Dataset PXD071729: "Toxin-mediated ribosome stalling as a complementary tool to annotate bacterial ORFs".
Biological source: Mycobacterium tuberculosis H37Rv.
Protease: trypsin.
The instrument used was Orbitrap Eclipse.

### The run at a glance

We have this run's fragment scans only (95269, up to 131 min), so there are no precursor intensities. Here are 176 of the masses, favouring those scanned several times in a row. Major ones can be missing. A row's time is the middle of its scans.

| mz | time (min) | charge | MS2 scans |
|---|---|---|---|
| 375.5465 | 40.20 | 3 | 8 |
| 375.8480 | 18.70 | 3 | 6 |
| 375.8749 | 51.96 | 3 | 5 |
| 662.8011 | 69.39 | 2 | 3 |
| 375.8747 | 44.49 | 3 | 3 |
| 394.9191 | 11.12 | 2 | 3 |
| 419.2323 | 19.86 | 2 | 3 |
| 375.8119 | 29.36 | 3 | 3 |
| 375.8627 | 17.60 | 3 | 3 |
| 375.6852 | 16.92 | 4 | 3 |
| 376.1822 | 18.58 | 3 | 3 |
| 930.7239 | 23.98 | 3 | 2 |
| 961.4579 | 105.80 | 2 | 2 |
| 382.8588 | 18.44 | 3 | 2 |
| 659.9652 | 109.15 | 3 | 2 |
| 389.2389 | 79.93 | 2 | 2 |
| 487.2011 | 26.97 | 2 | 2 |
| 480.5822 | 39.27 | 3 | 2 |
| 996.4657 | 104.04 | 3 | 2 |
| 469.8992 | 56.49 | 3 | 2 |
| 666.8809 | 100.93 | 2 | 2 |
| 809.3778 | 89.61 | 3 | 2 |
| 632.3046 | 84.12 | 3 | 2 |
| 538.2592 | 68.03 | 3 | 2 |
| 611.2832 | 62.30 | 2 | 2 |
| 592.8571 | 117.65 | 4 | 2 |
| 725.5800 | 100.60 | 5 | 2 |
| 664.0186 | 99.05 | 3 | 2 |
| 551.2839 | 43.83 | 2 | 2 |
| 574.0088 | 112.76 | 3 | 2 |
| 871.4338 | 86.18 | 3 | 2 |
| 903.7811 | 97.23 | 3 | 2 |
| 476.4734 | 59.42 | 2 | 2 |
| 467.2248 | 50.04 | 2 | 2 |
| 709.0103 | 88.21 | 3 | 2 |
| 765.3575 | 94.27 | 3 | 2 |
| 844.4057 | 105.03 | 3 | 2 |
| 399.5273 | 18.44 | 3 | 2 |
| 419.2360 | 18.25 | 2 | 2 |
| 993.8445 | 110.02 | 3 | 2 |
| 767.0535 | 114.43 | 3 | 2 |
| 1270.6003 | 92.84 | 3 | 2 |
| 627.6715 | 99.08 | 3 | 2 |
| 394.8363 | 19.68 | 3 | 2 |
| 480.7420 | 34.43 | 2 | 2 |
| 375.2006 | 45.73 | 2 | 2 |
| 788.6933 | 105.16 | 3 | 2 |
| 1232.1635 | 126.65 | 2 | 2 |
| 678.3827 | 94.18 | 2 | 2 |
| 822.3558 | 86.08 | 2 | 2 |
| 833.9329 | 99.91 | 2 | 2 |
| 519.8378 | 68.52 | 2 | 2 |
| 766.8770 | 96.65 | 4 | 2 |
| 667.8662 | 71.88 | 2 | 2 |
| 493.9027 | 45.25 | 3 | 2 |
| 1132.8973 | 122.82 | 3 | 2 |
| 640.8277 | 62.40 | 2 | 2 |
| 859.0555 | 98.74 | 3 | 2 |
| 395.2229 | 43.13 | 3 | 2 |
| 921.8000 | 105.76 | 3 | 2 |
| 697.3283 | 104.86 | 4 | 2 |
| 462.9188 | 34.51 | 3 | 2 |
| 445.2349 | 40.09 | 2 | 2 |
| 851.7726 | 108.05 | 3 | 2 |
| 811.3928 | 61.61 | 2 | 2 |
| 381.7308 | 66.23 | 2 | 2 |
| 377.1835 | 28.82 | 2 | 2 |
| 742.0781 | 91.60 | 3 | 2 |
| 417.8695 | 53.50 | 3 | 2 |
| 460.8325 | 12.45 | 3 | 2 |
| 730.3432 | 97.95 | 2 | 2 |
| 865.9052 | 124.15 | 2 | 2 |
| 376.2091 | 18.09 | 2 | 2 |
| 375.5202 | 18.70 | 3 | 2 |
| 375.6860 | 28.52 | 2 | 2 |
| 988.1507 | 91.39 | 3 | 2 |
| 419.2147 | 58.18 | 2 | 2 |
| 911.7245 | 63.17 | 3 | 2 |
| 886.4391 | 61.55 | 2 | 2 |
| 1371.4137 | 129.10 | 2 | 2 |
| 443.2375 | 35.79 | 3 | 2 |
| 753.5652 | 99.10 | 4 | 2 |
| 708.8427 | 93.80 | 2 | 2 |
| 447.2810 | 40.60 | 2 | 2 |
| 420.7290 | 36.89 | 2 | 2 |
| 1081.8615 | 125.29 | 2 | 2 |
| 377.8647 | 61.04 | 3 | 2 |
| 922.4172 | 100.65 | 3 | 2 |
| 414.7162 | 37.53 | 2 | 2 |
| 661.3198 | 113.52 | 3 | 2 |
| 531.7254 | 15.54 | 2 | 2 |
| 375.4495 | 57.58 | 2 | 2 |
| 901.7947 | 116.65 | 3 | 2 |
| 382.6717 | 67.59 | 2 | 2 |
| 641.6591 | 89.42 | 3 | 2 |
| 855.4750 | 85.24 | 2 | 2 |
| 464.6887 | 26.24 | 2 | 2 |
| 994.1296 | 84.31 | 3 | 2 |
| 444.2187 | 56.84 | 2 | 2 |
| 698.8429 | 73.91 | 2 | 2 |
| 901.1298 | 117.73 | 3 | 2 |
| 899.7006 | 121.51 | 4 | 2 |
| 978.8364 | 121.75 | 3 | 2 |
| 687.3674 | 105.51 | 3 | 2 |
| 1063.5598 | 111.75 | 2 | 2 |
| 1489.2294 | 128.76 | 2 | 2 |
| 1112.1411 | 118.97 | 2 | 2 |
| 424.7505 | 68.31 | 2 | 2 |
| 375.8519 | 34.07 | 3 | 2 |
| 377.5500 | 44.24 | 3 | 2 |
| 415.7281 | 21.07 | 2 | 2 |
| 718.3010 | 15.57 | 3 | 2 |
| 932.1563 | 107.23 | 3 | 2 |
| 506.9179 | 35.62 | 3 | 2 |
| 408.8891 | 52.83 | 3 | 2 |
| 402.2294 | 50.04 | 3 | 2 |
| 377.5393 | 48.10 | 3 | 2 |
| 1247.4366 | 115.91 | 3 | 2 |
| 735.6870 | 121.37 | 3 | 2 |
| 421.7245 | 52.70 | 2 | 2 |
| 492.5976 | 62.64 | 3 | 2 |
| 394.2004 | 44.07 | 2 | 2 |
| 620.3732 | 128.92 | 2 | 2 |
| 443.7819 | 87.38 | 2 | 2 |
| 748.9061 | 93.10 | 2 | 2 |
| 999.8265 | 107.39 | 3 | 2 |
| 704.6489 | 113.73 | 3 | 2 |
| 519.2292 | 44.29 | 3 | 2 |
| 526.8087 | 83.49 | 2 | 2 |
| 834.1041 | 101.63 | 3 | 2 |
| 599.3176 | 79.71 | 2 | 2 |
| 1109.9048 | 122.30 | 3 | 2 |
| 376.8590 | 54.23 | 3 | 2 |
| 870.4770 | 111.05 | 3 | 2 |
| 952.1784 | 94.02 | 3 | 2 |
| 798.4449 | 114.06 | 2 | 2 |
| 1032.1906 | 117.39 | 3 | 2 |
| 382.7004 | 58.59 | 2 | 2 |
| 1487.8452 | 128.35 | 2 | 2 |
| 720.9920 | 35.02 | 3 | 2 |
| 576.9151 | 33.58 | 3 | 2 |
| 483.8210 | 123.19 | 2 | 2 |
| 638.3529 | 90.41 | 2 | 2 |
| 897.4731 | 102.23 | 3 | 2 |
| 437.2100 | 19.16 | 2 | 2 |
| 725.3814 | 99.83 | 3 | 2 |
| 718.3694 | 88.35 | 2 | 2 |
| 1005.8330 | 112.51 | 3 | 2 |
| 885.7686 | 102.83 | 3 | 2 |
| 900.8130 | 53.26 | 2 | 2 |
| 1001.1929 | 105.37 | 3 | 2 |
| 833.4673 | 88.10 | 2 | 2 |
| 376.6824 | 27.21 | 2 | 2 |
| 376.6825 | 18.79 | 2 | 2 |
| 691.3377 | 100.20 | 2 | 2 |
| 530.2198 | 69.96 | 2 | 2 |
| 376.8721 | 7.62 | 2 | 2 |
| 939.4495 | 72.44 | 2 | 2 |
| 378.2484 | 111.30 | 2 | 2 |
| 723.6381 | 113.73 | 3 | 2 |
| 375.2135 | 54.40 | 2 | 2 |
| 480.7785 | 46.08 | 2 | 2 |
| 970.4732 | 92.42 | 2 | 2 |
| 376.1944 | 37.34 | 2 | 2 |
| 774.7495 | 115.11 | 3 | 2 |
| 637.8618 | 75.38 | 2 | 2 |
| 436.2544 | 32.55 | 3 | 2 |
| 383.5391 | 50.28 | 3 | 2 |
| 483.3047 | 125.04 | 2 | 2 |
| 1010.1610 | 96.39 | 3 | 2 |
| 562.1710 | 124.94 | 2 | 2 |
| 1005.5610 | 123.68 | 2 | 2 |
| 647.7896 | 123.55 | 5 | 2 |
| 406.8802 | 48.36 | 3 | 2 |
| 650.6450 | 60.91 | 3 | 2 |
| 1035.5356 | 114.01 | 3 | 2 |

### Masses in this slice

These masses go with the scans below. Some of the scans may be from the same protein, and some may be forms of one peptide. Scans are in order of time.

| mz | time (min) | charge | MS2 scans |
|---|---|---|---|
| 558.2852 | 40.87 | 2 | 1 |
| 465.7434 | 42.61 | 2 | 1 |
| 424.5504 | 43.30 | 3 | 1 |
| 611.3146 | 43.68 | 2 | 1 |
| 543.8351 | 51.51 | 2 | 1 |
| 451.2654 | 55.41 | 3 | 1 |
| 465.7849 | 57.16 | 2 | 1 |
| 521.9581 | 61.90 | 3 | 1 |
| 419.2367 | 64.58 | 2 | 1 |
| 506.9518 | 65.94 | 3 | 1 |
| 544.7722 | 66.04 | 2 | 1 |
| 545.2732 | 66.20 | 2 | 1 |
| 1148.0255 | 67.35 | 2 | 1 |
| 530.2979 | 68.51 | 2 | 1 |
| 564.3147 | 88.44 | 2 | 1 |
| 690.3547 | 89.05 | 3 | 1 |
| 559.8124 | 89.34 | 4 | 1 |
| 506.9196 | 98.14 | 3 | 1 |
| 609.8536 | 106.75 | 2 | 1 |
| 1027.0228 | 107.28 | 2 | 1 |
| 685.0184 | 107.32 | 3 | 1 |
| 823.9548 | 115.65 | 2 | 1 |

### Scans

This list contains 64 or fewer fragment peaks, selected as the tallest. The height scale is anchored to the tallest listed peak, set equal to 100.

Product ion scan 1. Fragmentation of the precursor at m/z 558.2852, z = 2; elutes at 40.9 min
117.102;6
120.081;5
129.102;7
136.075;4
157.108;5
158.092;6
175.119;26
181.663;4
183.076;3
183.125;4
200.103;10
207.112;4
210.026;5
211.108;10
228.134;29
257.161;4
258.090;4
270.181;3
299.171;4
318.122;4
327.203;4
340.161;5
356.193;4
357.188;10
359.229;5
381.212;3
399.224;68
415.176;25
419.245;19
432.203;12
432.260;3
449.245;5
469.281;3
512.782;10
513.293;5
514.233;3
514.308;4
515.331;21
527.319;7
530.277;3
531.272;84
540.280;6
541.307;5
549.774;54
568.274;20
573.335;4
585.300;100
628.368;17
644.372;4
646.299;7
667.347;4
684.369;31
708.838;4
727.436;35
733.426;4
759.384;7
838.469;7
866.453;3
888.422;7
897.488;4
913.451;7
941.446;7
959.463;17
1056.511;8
Proposed peptide: RAEIDVPC(+57.02)R (very strong)
Source protein: 1-deoxy-D-xylulose-5-phosphate synthase (dxs, P9WNS3)
Fragment ions: y1 175.119, y3 432.203, y4 531.272, y5 646.299, y6 759.384, y7 888.422, y8 959.463, b3 357.188, b5 585.300, b6 684.369, b8 941.446, y1-H2O 157.108, y1-NH3 158.092, y2-NH3 318.122, y3-NH3 415.176, b3-NH3 340.161, b5-NH3 568.274, b6-NH3 667.347, precursor-NH3²⁺ 549.774, int. PC(+57.02) 258.090

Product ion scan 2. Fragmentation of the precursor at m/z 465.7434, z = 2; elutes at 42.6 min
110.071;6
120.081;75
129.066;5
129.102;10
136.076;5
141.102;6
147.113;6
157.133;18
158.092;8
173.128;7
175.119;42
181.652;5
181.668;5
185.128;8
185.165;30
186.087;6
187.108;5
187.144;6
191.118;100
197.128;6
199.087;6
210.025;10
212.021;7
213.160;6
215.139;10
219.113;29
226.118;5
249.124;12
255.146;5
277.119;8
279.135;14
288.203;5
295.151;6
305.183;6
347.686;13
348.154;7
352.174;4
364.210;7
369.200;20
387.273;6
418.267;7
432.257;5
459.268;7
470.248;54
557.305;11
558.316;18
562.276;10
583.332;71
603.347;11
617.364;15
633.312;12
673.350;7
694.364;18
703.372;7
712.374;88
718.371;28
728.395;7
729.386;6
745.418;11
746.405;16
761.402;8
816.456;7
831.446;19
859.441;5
Proposed peptide: AFELTGHR (very strong)
Source protein: 1-deoxy-D-xylulose-5-phosphate synthase (dxs, P9WNS3)
Fragment ions: y1 175.119, y3 369.200, y4 470.248, y5 583.332, y6 712.374, y7 859.441, b2 219.113, b3 348.154, y1-NH3 158.092, y2-NH3 295.151, y3-NH3 352.174, y6-H2O 694.364, y6-H2O²⁺ 347.686, a2 191.118, int. LT-CO 187.144, int. LT-H2O 197.128, int. LT 215.139, int. FE-CO 249.124, int. FE 277.119, immonium H 110.071, immonium F 120.081
Looks chimeric with: LAQTEVIR, charge 2, m/z 465.27; its peaks: b2 185.128, y2 288.203, y3 387.273, y5 617.364, y6 745.418, y7 816.456

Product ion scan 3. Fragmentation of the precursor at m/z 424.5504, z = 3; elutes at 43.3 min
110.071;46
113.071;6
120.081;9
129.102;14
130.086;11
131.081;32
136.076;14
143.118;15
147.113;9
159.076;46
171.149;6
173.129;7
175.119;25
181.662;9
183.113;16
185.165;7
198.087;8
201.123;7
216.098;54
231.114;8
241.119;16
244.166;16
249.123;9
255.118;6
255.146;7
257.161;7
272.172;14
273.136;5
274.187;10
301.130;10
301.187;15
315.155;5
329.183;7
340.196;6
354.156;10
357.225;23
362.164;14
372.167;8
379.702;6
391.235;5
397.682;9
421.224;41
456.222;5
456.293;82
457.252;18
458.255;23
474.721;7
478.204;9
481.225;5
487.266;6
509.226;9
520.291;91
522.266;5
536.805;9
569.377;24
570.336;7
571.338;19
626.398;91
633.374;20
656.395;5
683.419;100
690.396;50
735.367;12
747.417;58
Proposed peptide: EVGEVHAQAFGK (strong)
Source protein: Conserved protein (Rv2704, I6YA21)
Fragment ions: y1 147.113, y7²⁺ 379.702, y10²⁺ 522.266, y1-H2O 129.102, y1-NH3 130.086, a2 201.123, immonium H 110.071, immonium F 120.081
Looks chimeric with: TGGLVM(+15.99)VR, charge 2, m/z 424.74; its peaks: b2 159.076, y1 175.119, b3 216.098, y2 274.187, b4 329.183, y3 421.224, y4 520.291, y5 633.374, y6 690.396, y7 747.417

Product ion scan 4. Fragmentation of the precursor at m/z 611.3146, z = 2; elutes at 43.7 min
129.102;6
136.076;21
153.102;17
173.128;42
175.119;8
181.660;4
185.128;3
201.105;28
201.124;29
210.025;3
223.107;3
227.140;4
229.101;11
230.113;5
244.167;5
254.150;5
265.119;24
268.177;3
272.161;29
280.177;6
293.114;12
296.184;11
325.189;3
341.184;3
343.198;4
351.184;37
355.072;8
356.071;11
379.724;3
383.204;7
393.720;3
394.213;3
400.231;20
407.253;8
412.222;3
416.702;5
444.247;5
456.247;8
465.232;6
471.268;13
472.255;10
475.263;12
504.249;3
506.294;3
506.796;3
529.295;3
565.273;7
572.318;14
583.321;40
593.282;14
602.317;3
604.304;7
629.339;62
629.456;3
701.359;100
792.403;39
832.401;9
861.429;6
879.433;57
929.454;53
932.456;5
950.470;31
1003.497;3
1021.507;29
Proposed peptide: SLAASYGTAPAGR (very strong)
Source protein: Polyketide synthetase MbtC (Polyketide synthase) (mbtC, P71718)
Fragment ions: y1 175.119, y4 400.231, y5 471.268, y6 572.318, y7 629.339, y8 792.403, y9 879.433, y10 950.470, y11 1021.507, b2 201.124, b3 272.161, b4 343.198, y4-NH3 383.204, y9-H2O 861.429, y10-H2O 932.456, y11-H2O 1003.497, b3-H2O 254.150, b4-H2O 325.189, b5-H2O 412.222, a2 173.128, a3 244.167, precursor-H2O²⁺ 602.317, int. LA 185.128, int. AAS 230.113, int. TAPA 341.184, immonium Y 136.076
Looks chimeric with: YEPMPESAAAR, charge 2, m/z 611.28; its peaks: b2 293.114, y5 475.263, y6 604.304, y7 701.359, y8 832.401, y9 929.454

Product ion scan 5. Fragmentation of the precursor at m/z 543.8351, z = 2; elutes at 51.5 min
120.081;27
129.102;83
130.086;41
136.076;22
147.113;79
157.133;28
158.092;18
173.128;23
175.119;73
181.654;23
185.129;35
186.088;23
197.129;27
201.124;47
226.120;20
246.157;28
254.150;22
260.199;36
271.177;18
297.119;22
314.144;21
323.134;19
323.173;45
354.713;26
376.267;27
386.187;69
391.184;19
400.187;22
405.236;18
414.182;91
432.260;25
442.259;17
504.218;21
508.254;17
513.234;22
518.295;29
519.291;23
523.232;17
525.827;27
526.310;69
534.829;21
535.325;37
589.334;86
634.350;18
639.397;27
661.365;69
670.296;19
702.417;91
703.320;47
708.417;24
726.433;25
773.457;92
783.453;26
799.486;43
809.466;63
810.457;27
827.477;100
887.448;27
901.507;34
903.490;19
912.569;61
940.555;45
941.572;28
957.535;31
Proposed peptide: RLAANLSTIK (very strong)
Source protein: ECF RNA polymerase sigma factor SigK (sigK, P9WGH7)
Fragment ions: y1 147.113, y2 260.199, b5 526.310, b6 639.397, b7 726.433, b8 827.477, b9 940.555, y1-H2O 129.102, y1-NH3 130.086, y9-H2O 912.569, b7-H2O 708.417, b7-H2O²⁺ 354.713, b8-H2O 809.466, b8-NH3 810.457, b8-H2O²⁺ 405.236, a8 799.486, precursor-H2O²⁺ 534.829, precursor-NH3²⁺ 535.325
Looks chimeric with: ANQAIATLER, charge 2, m/z 543.80; its peaks: y1 175.119, b2 186.088, y4 518.295, y5 589.334, y6 702.417, y7 773.457

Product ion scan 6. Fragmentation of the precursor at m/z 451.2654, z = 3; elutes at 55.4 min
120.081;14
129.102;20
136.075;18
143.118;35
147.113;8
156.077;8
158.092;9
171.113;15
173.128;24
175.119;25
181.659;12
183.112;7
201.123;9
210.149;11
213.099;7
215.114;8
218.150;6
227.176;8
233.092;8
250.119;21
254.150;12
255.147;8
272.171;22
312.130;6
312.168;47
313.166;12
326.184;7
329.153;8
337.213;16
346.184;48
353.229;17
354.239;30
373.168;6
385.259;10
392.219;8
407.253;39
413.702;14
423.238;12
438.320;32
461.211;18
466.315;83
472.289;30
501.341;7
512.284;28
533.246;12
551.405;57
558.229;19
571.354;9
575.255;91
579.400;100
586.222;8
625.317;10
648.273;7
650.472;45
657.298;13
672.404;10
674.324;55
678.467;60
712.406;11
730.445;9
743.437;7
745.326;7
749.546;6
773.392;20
Proposed peptide: RPVIIVVNDNGR (very strong)
Source protein: 1-deoxy-D-xylulose-5-phosphate synthase (dxs, P9WNS3)
Fragment ions: y1 175.119, y3 346.184, y4 461.211, y5 575.255, y6 674.324, y7 773.392, b3 353.229, b4 466.315, b5 579.400, b6 678.467, y1-NH3 158.092, y2-NH3 215.114, y5-NH3 558.229, y6-NH3 657.298, a4 438.320, a5 551.405, a6 650.472, int. II 227.176

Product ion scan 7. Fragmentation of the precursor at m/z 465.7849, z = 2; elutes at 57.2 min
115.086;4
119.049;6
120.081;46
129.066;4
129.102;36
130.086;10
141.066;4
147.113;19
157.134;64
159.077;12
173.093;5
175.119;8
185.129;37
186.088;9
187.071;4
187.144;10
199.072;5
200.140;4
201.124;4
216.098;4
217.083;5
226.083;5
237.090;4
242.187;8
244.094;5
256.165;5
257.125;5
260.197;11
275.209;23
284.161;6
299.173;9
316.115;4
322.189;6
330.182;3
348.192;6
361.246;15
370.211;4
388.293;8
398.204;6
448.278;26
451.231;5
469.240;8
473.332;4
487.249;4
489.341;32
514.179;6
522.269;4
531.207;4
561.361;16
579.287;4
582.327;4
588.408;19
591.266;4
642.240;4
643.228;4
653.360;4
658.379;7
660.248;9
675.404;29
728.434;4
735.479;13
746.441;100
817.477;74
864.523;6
Compared with scan 5, the neutral mass is about 156.10 Da lighter. Shared peaks include scan 5's y1 and y2. Shifted by that mass: scan 5's b5 to 370.211 (b4 here).
Proposed peptide: LAANLSTIK (very strong)
Source protein: ECF RNA polymerase sigma factor SigK (sigK, P9WGH7)
Fragment ions: y1 147.113, y2 260.197, y3 361.246, y4 448.278, y5 561.361, y6 675.404, y7 746.441, y8 817.477, b2 185.129, b3 256.165, b4 370.211, y1-H2O 129.102, y1-NH3 130.086, y2-H2O 242.187, y6-NH3 658.379, y7-H2O 728.434, b7-H2O 653.360, a2 157.134, int. AN 186.088, int. LS 201.124, int. AAN 257.125, int. ANL 299.173

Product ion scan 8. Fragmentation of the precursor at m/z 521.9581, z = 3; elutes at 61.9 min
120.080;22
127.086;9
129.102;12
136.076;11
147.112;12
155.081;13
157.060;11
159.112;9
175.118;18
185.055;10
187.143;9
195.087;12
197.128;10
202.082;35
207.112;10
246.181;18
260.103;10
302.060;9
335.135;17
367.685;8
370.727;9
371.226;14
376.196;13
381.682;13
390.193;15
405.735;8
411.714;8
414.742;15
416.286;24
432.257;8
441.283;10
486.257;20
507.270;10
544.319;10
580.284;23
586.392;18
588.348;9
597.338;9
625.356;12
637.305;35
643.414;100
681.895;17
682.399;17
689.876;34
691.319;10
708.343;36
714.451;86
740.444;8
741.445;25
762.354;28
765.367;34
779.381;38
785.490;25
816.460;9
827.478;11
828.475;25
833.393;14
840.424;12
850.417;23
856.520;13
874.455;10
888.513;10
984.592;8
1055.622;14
Proposed peptide: SNIGHAQAAAGGLGLVK (very strong)
Source protein: Polyketide synthetase MbtC (Polyketide synthase) (mbtC, P71718)
Fragment ions: y1 147.112, y2 246.181, y4 416.286, y6 586.392, y7 643.414, y8 714.451, y9 785.490, y10 856.520, y11 984.592, y12 1055.622, y14²⁺ 625.356, y15²⁺ 681.895, b2 202.082, b6 580.284, b7 708.343, b8 779.381, b8²⁺ 390.193, b9 850.417, y1-H2O 129.102, b2-NH3 185.055, b7-NH3 691.319, b8-NH3 762.354, b8-NH3²⁺ 381.682, b9-NH3 833.393, int. GH 195.087, y15²⁺ isotope 682.399

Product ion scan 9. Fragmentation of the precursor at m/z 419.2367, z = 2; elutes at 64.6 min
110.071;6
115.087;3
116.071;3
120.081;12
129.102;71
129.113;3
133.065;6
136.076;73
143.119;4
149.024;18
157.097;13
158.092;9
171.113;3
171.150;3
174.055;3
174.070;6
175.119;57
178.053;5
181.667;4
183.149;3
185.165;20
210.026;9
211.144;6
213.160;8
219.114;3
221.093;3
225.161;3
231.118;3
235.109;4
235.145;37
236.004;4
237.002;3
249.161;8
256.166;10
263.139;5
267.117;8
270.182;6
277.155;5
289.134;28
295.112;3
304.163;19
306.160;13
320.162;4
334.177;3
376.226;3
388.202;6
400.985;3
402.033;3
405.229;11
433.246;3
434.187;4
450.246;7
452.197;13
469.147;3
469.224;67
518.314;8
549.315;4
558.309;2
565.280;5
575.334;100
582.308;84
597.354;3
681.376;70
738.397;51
Proposed peptide: VYGLVMR (very strong)
Source protein: ECF RNA polymerase sigma factor SigK (sigK, P9WGH7)
Fragment ions: y1 175.119, y2 306.160, y3 405.229, y4 518.314, y5 575.334, y6 738.397, b2 263.139, b3 320.162, b4 433.246, y1-NH3 158.092, y2-NH3 289.134, y3-NH3 388.202, y5-NH3 558.309, a2 235.145, int. GL-CO 143.119, int. GL 171.113, int. LV-CO 185.165, int. LV 213.160, int. YG 221.093, int. VM 231.118, int. GLV 270.182, int. YGL 334.177, immonium R 129.113, immonium Y 136.076

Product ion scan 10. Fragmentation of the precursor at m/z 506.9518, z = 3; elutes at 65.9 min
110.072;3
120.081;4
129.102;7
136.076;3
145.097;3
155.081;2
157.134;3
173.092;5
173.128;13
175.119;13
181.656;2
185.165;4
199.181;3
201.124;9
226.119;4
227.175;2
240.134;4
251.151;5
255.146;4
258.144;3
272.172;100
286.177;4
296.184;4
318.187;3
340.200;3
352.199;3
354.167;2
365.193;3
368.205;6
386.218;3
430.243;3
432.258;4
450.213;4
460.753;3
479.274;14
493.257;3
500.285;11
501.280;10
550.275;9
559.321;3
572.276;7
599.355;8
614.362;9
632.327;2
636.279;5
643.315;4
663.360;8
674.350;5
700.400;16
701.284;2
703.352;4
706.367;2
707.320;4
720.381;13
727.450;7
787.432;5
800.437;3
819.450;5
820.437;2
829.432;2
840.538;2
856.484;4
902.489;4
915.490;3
Proposed peptide: LHNQGIGVTVIDPR (very strong)
Source protein: 1-deoxy-D-xylulose-5-phosphate synthase (dxs, P9WNS3)
Fragment ions: y1 175.119, y2 272.172, y4 500.285, y5 599.355, y6 700.400, y8 856.484, b2 251.151, b3 365.193, b4 493.257, b5 550.275, b6 663.360, b7 720.381, b8 819.450, b9²⁺ 460.753, y2-NH3 255.146, b7-NH3 703.352, b9-H2O 902.489, precursor-NH3³⁺ 501.280, int. VT-CO 173.128, int. VT 201.124, int. GVT-H2O 240.134, int. GVT 258.144, immonium H 110.072

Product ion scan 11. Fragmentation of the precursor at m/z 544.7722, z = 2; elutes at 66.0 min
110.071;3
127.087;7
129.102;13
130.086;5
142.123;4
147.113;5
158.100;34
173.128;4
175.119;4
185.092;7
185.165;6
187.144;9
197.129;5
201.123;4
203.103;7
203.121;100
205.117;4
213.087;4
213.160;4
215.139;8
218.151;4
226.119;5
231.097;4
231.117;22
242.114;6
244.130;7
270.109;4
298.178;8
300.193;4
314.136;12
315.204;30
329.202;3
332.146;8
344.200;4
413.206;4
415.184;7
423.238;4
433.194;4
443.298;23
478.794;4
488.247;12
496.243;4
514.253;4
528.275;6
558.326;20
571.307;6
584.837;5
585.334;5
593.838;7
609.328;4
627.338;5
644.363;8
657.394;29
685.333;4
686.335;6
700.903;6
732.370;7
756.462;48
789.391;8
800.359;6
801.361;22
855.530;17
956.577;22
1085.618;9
Proposed peptide: EGLGPFPTDR (moderate)
Source protein: Polyketide synthetase MbtC (Polyketide synthase) (mbtC, P71718), if the peptide is right
Fragment ions: y1 175.119, y4 488.247, y6 732.370, y7 789.391
Looks chimeric with: MVLTTETVVVDKPAK, charge 3, m/z 544.31; its peaks: y1 147.113, y2 218.151, b2 231.117, y3 315.204, b3 344.200, y4 443.298, y5 558.326, y6 657.394, y7 756.462, y8 855.530, y9 956.577, y10 1085.618

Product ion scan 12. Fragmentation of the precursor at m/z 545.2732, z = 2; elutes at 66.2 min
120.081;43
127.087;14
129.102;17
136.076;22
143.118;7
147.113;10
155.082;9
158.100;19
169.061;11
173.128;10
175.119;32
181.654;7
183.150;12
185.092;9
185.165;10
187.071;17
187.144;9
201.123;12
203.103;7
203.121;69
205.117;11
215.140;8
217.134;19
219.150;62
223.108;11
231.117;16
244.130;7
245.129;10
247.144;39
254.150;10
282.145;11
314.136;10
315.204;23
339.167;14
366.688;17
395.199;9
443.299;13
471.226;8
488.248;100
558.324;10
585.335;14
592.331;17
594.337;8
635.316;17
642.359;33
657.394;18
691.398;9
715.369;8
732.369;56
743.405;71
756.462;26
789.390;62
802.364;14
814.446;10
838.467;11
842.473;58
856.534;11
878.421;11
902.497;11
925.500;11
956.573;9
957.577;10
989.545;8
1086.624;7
Proposed peptide: EGLGPFPTDR via the M+1 peak (very strong)
Source protein: Polyketide synthetase MbtC (Polyketide synthase) (mbtC, P71718)
Fragment ions: y1 175.119, y4 488.248, y5 635.316, y6 732.369, y6²⁺ 366.688, y7 789.390, y7²⁺ 395.199, b2 187.071, y4-NH3 471.226, b2-H2O 169.061, b3-H2O 282.145, b4-H2O 339.167, int. PTD 314.136, immonium F 120.081

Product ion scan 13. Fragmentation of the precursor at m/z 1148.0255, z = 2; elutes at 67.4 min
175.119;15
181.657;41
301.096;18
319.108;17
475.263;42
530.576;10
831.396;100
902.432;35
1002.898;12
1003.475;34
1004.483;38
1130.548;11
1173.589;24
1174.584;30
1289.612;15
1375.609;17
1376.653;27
Proposed peptide: ASC(+57.02)LNSDGLSDGLTAPSGDAQTR via the M+2 peak (strong)
Source protein: Polyketide synthetase MbtC (Polyketide synthase) (mbtC, P71718)
Fragment ions: y1 175.119, y4 475.263, y8 831.396, y9 902.432, y10 1003.475, y12 1173.589, b3 319.108, b3-H2O 301.096, y10 isotope 1004.483, y12 isotope 1174.584

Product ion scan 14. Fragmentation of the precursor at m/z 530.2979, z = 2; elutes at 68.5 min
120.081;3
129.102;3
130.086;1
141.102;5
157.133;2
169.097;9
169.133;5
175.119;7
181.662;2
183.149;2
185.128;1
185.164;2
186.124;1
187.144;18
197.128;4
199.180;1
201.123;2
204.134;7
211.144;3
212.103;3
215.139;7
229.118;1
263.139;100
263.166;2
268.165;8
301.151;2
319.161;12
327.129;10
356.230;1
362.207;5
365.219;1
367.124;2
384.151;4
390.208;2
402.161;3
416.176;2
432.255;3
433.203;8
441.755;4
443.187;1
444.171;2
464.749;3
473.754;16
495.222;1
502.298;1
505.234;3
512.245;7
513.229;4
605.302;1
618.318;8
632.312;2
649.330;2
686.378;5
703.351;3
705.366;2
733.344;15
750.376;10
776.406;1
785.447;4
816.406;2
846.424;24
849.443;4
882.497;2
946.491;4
Proposed peptide: LPVTM(+15.99)VLDR (very strong)
Source protein: 1-deoxy-D-xylulose-5-phosphate synthase (dxs, P9WNS3)
Fragment ions: y1 175.119, y4 502.298, y5 649.330, y6 750.376, y7 849.443, y8 946.491, y8²⁺ 473.754, b2 211.144, y5-NH3 632.312, y6-CH4SO 686.378, y6-NH3 733.344, y7-CH4SO 785.447, y8-CH4SO 882.497, y8-CH4SO²⁺ 441.755, y8-H2O²⁺ 464.749, a2 183.149
Looks chimeric with: TLLDIDNTR, charge 2, m/z 530.79; its peaks: b2 215.139, y3 390.208, y4 505.234, y5 618.318, y7 846.424

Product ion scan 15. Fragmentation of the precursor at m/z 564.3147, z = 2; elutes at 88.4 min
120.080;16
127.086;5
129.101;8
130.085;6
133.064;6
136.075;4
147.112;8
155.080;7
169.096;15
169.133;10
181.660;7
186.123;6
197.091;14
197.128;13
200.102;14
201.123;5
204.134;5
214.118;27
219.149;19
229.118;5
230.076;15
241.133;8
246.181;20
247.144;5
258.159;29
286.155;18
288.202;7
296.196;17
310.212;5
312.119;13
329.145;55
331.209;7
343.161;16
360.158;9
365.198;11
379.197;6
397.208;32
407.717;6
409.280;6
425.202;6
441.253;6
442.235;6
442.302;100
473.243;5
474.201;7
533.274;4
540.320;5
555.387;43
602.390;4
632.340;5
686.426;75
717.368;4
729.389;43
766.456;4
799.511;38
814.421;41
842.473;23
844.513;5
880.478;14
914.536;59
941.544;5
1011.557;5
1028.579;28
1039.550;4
Proposed peptide: WVLPVSDGVR (strong)
Source protein: 1-deoxy-D-xylulose-5-phosphate synthase (dxs, P9WNS3)
Fragment ions: y3 331.209, y6 632.340, y7 729.389, y7²⁺ 365.198, y8 842.473, y9 941.544, b2 286.155, a2 258.159
Looks chimeric with: VNDLMLPVVK, charge 2, m/z 564.33; its peaks: y1 147.112, b2 214.118, y2 246.181, b3 329.145, y4 442.302, y5 555.387, y6 686.426, y7 799.511, y8 914.536, y9 1028.579

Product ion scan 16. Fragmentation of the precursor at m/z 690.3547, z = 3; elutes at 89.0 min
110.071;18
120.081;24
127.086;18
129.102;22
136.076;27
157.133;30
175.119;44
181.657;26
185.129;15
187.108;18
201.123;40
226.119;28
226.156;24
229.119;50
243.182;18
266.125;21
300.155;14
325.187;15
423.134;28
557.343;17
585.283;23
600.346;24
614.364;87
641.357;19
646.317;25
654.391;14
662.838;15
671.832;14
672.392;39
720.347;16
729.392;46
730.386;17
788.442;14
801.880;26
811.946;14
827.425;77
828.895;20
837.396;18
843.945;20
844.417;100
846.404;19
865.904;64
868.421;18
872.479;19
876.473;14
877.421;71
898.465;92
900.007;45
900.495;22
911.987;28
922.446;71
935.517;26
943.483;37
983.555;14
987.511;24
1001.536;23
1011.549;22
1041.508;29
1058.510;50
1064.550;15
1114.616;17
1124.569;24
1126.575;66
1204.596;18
Proposed peptide: LREELGEALDVDDGPTALR (very strong)
Source protein: 1-deoxy-D-xylulose-5-phosphate synthase (dxs, P9WNS3)
Fragment ions: y1 175.119, y5 557.343, y6 614.364, y7 729.392, y8 844.417, y9 943.483, y10 1058.510, b5 641.357, b7 827.425, b8 898.465, b9 1011.549, b10 1126.575, b2-NH3²⁺ 127.086, a9 983.555, int. ELG 300.155
Looks chimeric with: VELGAYDAEHDLILENDR, charge 3, m/z 691.34; its peaks: b2 229.119, y5 646.317, y7 872.479, y8 987.511, y9 1124.569

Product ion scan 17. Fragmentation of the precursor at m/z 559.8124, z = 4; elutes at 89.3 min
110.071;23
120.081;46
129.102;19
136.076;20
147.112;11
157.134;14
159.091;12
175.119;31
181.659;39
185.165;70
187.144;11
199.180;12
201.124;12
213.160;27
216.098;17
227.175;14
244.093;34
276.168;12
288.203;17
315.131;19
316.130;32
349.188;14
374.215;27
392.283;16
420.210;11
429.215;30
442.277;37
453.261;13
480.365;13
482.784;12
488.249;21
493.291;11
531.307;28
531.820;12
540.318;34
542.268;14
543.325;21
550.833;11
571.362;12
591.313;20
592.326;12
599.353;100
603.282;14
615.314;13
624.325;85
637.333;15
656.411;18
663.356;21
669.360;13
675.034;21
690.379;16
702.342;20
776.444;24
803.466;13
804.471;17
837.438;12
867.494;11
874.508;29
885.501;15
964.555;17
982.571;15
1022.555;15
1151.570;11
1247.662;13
Proposed peptide: VILAAQHAAIPPTLHVDEPSR via the M+1 peak (very strong)
Source protein: Polyketide synthetase MbtC (Polyketide synthase) (mbtC, P71718)
Fragment ions: y1 175.119, y4 488.249, y5 603.282, y6 702.342, y7²⁺ 420.210, y11 1247.662, y11²⁺ 624.325, y18³⁺ 637.333, y19³⁺ 675.034, b2 213.160, b8 804.471, b11²⁺ 543.325, b17²⁺ 874.508, y11-H2O²⁺ 615.314, b20-NH3²⁺ 1022.555, a2 185.165, immonium H 110.071

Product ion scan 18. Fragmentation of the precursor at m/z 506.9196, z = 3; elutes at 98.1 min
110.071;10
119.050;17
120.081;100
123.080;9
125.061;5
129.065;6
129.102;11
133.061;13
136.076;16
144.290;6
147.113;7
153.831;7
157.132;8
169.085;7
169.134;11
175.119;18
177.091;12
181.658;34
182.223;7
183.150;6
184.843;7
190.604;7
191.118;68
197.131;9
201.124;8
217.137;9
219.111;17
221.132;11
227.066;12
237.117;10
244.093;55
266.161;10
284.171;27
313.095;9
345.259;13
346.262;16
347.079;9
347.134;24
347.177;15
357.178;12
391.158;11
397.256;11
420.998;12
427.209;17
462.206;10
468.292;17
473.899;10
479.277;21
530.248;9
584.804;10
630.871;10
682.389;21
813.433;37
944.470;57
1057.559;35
Proposed peptide: AFDQIMMDVALHK (very strong)
Source protein: 1-deoxy-D-xylulose-5-phosphate synthase (dxs, P9WNS3)
Fragment ions: y1 147.113, y2 284.171, y3 397.256, y4 468.292, y6 682.389, y7 813.433, y8 944.470, y9 1057.559, b2 219.111, b4 462.206, y1-H2O 129.102, y2-H2O 266.161, y10-NH3²⁺ 584.804, a2 191.118, int. DQ 244.093, int. DQI 357.178, immonium H 110.071, immonium F 120.081

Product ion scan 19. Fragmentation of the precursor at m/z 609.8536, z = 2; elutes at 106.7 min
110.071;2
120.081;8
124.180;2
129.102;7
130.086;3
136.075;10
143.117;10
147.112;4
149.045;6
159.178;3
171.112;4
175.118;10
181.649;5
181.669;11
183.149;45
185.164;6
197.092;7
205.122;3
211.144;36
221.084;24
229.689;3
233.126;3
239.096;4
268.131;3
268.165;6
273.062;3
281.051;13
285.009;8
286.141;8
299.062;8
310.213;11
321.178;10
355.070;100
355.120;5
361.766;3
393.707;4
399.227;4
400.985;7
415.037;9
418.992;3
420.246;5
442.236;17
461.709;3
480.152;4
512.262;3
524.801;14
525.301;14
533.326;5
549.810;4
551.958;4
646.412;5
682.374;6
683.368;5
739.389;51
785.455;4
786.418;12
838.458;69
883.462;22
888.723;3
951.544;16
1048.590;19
Proposed peptide: AVPLVGGLW(+3.99)FR (strong)
Source protein: 1-deoxy-D-xylulose-5-phosphate synthase (dxs, P9WNS3)
Fragment ions: y1 175.118, y3 512.262, y5 682.374, y6 739.389, y7 838.458, y8 951.544, y9 1048.590, y9²⁺ 524.801, b2 171.112, b3 268.165, a2 143.117, int. VPL 310.213, immonium F 120.081, y9²⁺ isotope 525.301

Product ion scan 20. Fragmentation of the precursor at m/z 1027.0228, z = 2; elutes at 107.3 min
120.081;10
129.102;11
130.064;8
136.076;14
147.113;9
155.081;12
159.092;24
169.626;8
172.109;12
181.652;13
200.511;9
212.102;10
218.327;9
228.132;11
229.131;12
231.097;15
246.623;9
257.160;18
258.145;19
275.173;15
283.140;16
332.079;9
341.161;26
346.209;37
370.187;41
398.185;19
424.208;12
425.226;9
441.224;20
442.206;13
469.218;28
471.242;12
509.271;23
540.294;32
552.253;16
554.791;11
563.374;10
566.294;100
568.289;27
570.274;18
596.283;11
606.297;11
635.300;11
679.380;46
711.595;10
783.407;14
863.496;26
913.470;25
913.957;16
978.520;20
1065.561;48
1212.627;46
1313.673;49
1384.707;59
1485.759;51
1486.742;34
Proposed peptide: VAGPGWTATFSDALIGYAQK (very strong)
Source protein: 1-deoxy-D-xylulose-5-phosphate synthase (dxs, P9WNS3)
Fragment ions: y1 147.113, y2 275.173, y3 346.209, y4 509.271, y5 566.294, y6 679.380, y8 863.496, y9 978.520, y10 1065.561, y11 1212.627, y12 1313.673, y13 1384.707, y14 1485.759, y17²⁺ 913.470, b3 228.132, b6 568.289, y1-H2O 129.102, y2-H2O 257.160, y2-NH3 258.145, a6 540.294, int. GP 155.081, int. GPG 212.102, int. AGPG 283.140, int. PGW 341.161, int. GPGW 398.185, int. PGWT 442.206, immonium F 120.081, immonium Y 136.076, immonium W 159.092

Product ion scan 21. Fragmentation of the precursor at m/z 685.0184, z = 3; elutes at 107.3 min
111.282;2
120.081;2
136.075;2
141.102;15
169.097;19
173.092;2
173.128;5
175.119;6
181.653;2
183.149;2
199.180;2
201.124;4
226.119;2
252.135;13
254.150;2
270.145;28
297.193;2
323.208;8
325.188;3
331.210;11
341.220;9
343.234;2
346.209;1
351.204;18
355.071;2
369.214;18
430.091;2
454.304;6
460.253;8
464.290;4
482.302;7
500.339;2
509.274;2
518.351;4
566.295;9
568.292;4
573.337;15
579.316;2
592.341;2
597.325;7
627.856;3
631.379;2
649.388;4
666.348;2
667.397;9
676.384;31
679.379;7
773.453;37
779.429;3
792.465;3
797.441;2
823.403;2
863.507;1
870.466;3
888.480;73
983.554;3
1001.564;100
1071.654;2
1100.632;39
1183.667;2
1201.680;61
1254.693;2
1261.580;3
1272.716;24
Same neutral mass as scan 20, at another charge and at about the same time. The peaks in common include that scan's b6, y3, y4, y5, y6 and y8.
Proposed peptide: VAGPGWTATFSDALIGYAQK (strong)
Source protein: 1-deoxy-D-xylulose-5-phosphate synthase (dxs, P9WNS3)
Fragment ions: y3 346.209, y4 509.274, y5 566.295, y6 679.379, y7 792.465, y8 863.507, b4 325.188, b6 568.292, b13 1261.580, a4 297.193, immonium F 120.081, immonium Y 136.075

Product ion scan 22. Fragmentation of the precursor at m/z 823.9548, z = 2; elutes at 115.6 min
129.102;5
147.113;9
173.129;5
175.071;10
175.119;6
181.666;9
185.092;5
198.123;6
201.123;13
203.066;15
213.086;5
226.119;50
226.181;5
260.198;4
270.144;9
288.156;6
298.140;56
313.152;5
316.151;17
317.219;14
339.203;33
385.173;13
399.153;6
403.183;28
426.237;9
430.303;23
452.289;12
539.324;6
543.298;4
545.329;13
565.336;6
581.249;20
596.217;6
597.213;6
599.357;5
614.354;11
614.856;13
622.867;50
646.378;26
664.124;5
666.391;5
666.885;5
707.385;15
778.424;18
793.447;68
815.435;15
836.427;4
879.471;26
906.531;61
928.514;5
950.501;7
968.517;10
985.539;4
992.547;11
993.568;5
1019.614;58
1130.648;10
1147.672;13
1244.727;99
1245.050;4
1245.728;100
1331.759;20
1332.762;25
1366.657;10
Proposed peptide: DSLSPQLLFTDLGLK (very strong)
Source protein: 1-deoxy-D-xylulose-5-phosphate synthase (dxs, P9WNS3)
Fragment ions: y1 147.113, y2 260.198, y3 317.219, y4 430.303, y5 545.329, y6 646.378, y7 793.447, y8 906.531, y9 1019.614, y10 1147.672, y11 1244.727, y11²⁺ 622.867, y12 1331.759, b2 203.066, b3 316.151, b4 403.183, y1-H2O 129.102, y10-NH3 1130.648, y10-H2O²⁺ 565.336, y11-NH3²⁺ 614.354, b3-H2O 298.140, b4-H2O 385.173, a2 175.071, a3 288.156, precursor-NH3²⁺ 815.435, int. SL-CO 173.129, int. SP 185.092, int. PQ-CO 198.123, int. SL 201.123, int. PQ 226.119, int. SPQ 313.152, int. PQL 339.203, int. LSPQ 426.237, int. PQLL 452.289, int. PQLLF 599.357, y11-NH3²⁺ isotope 614.856, y11 isotope 1245.728, y12 isotope 1332.762

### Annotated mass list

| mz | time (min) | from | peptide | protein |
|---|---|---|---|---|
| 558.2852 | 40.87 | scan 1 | RAEIDVPC(+57.02)R | dxs |
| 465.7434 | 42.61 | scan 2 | AFELTGHR | dxs |
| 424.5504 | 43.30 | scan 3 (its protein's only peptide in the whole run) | EVGEVHAQAFGK | Conserved protein (I6YA21) (rests on one peptide) |
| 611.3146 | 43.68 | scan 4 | SLAASYGTAPAGR | mbtC |
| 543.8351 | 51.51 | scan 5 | RLAANLSTIK | sigK |
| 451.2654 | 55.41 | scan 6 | RPVIIVVNDNGR | dxs |
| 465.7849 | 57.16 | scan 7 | LAANLSTIK | sigK |
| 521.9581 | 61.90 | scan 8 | SNIGHAQAAAGGLGLVK | mbtC |
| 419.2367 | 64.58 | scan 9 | VYGLVMR | sigK |
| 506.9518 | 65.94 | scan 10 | LHNQGIGVTVIDPR | dxs |
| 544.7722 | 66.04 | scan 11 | EGLGPFPTDR (uncertain) | mbtC, if the peptide is right |
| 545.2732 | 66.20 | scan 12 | EGLGPFPTDR via the M+1 peak | mbtC |
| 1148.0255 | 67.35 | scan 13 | ASC(+57.02)LNSDGLSDGLTAPSGDAQTR via the M+2 peak | mbtC |
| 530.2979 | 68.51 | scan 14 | LPVTM(+15.99)VLDR | dxs |
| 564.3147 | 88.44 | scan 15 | WVLPVSDGVR | dxs |
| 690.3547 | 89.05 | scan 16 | LREELGEALDVDDGPTALR | dxs |
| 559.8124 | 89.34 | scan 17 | VILAAQHAAIPPTLHVDEPSR via the M+1 peak | mbtC |
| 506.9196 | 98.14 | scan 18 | AFDQIMMDVALHK | dxs |
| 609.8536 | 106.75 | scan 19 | AVPLVGGLW(+3.99)FR | dxs |
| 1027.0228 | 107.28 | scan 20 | VAGPGWTATFSDALIGYAQK | dxs |
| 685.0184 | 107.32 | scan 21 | VAGPGWTATFSDALIGYAQK | dxs |
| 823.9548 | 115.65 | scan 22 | DSLSPQLLFTDLGLK | dxs |

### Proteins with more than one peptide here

- Scans 1, 2, 6, 10, 14, 15, 16, 18, 19, 20, 21 and 22: 11 peptides of 1-deoxy-D-xylulose-5-phosphate synthase (dxs, P9WNS3). These scans cover residues 127-134, 164-175, 210-220, 231-245, 311-330, 394-415, 452-470, 522-545 and 576-584 of its 638 residues.
- Scans 4, 8, 12, 13 and 17: 5 peptides of Polyketide synthetase MbtC (Polyketide synthase) (mbtC, P71718). These scans cover residues 35-44, 267-289, 325-337 and 346-383 of its 444 residues. Scan 11 may belong here too.
- Scans 5, 7 and 9: 3 peptides of ECF RNA polymerase sigma factor SigK (sigK, P9WGH7). These scans cover residues 37-43 and 161-170 of its 187 residues.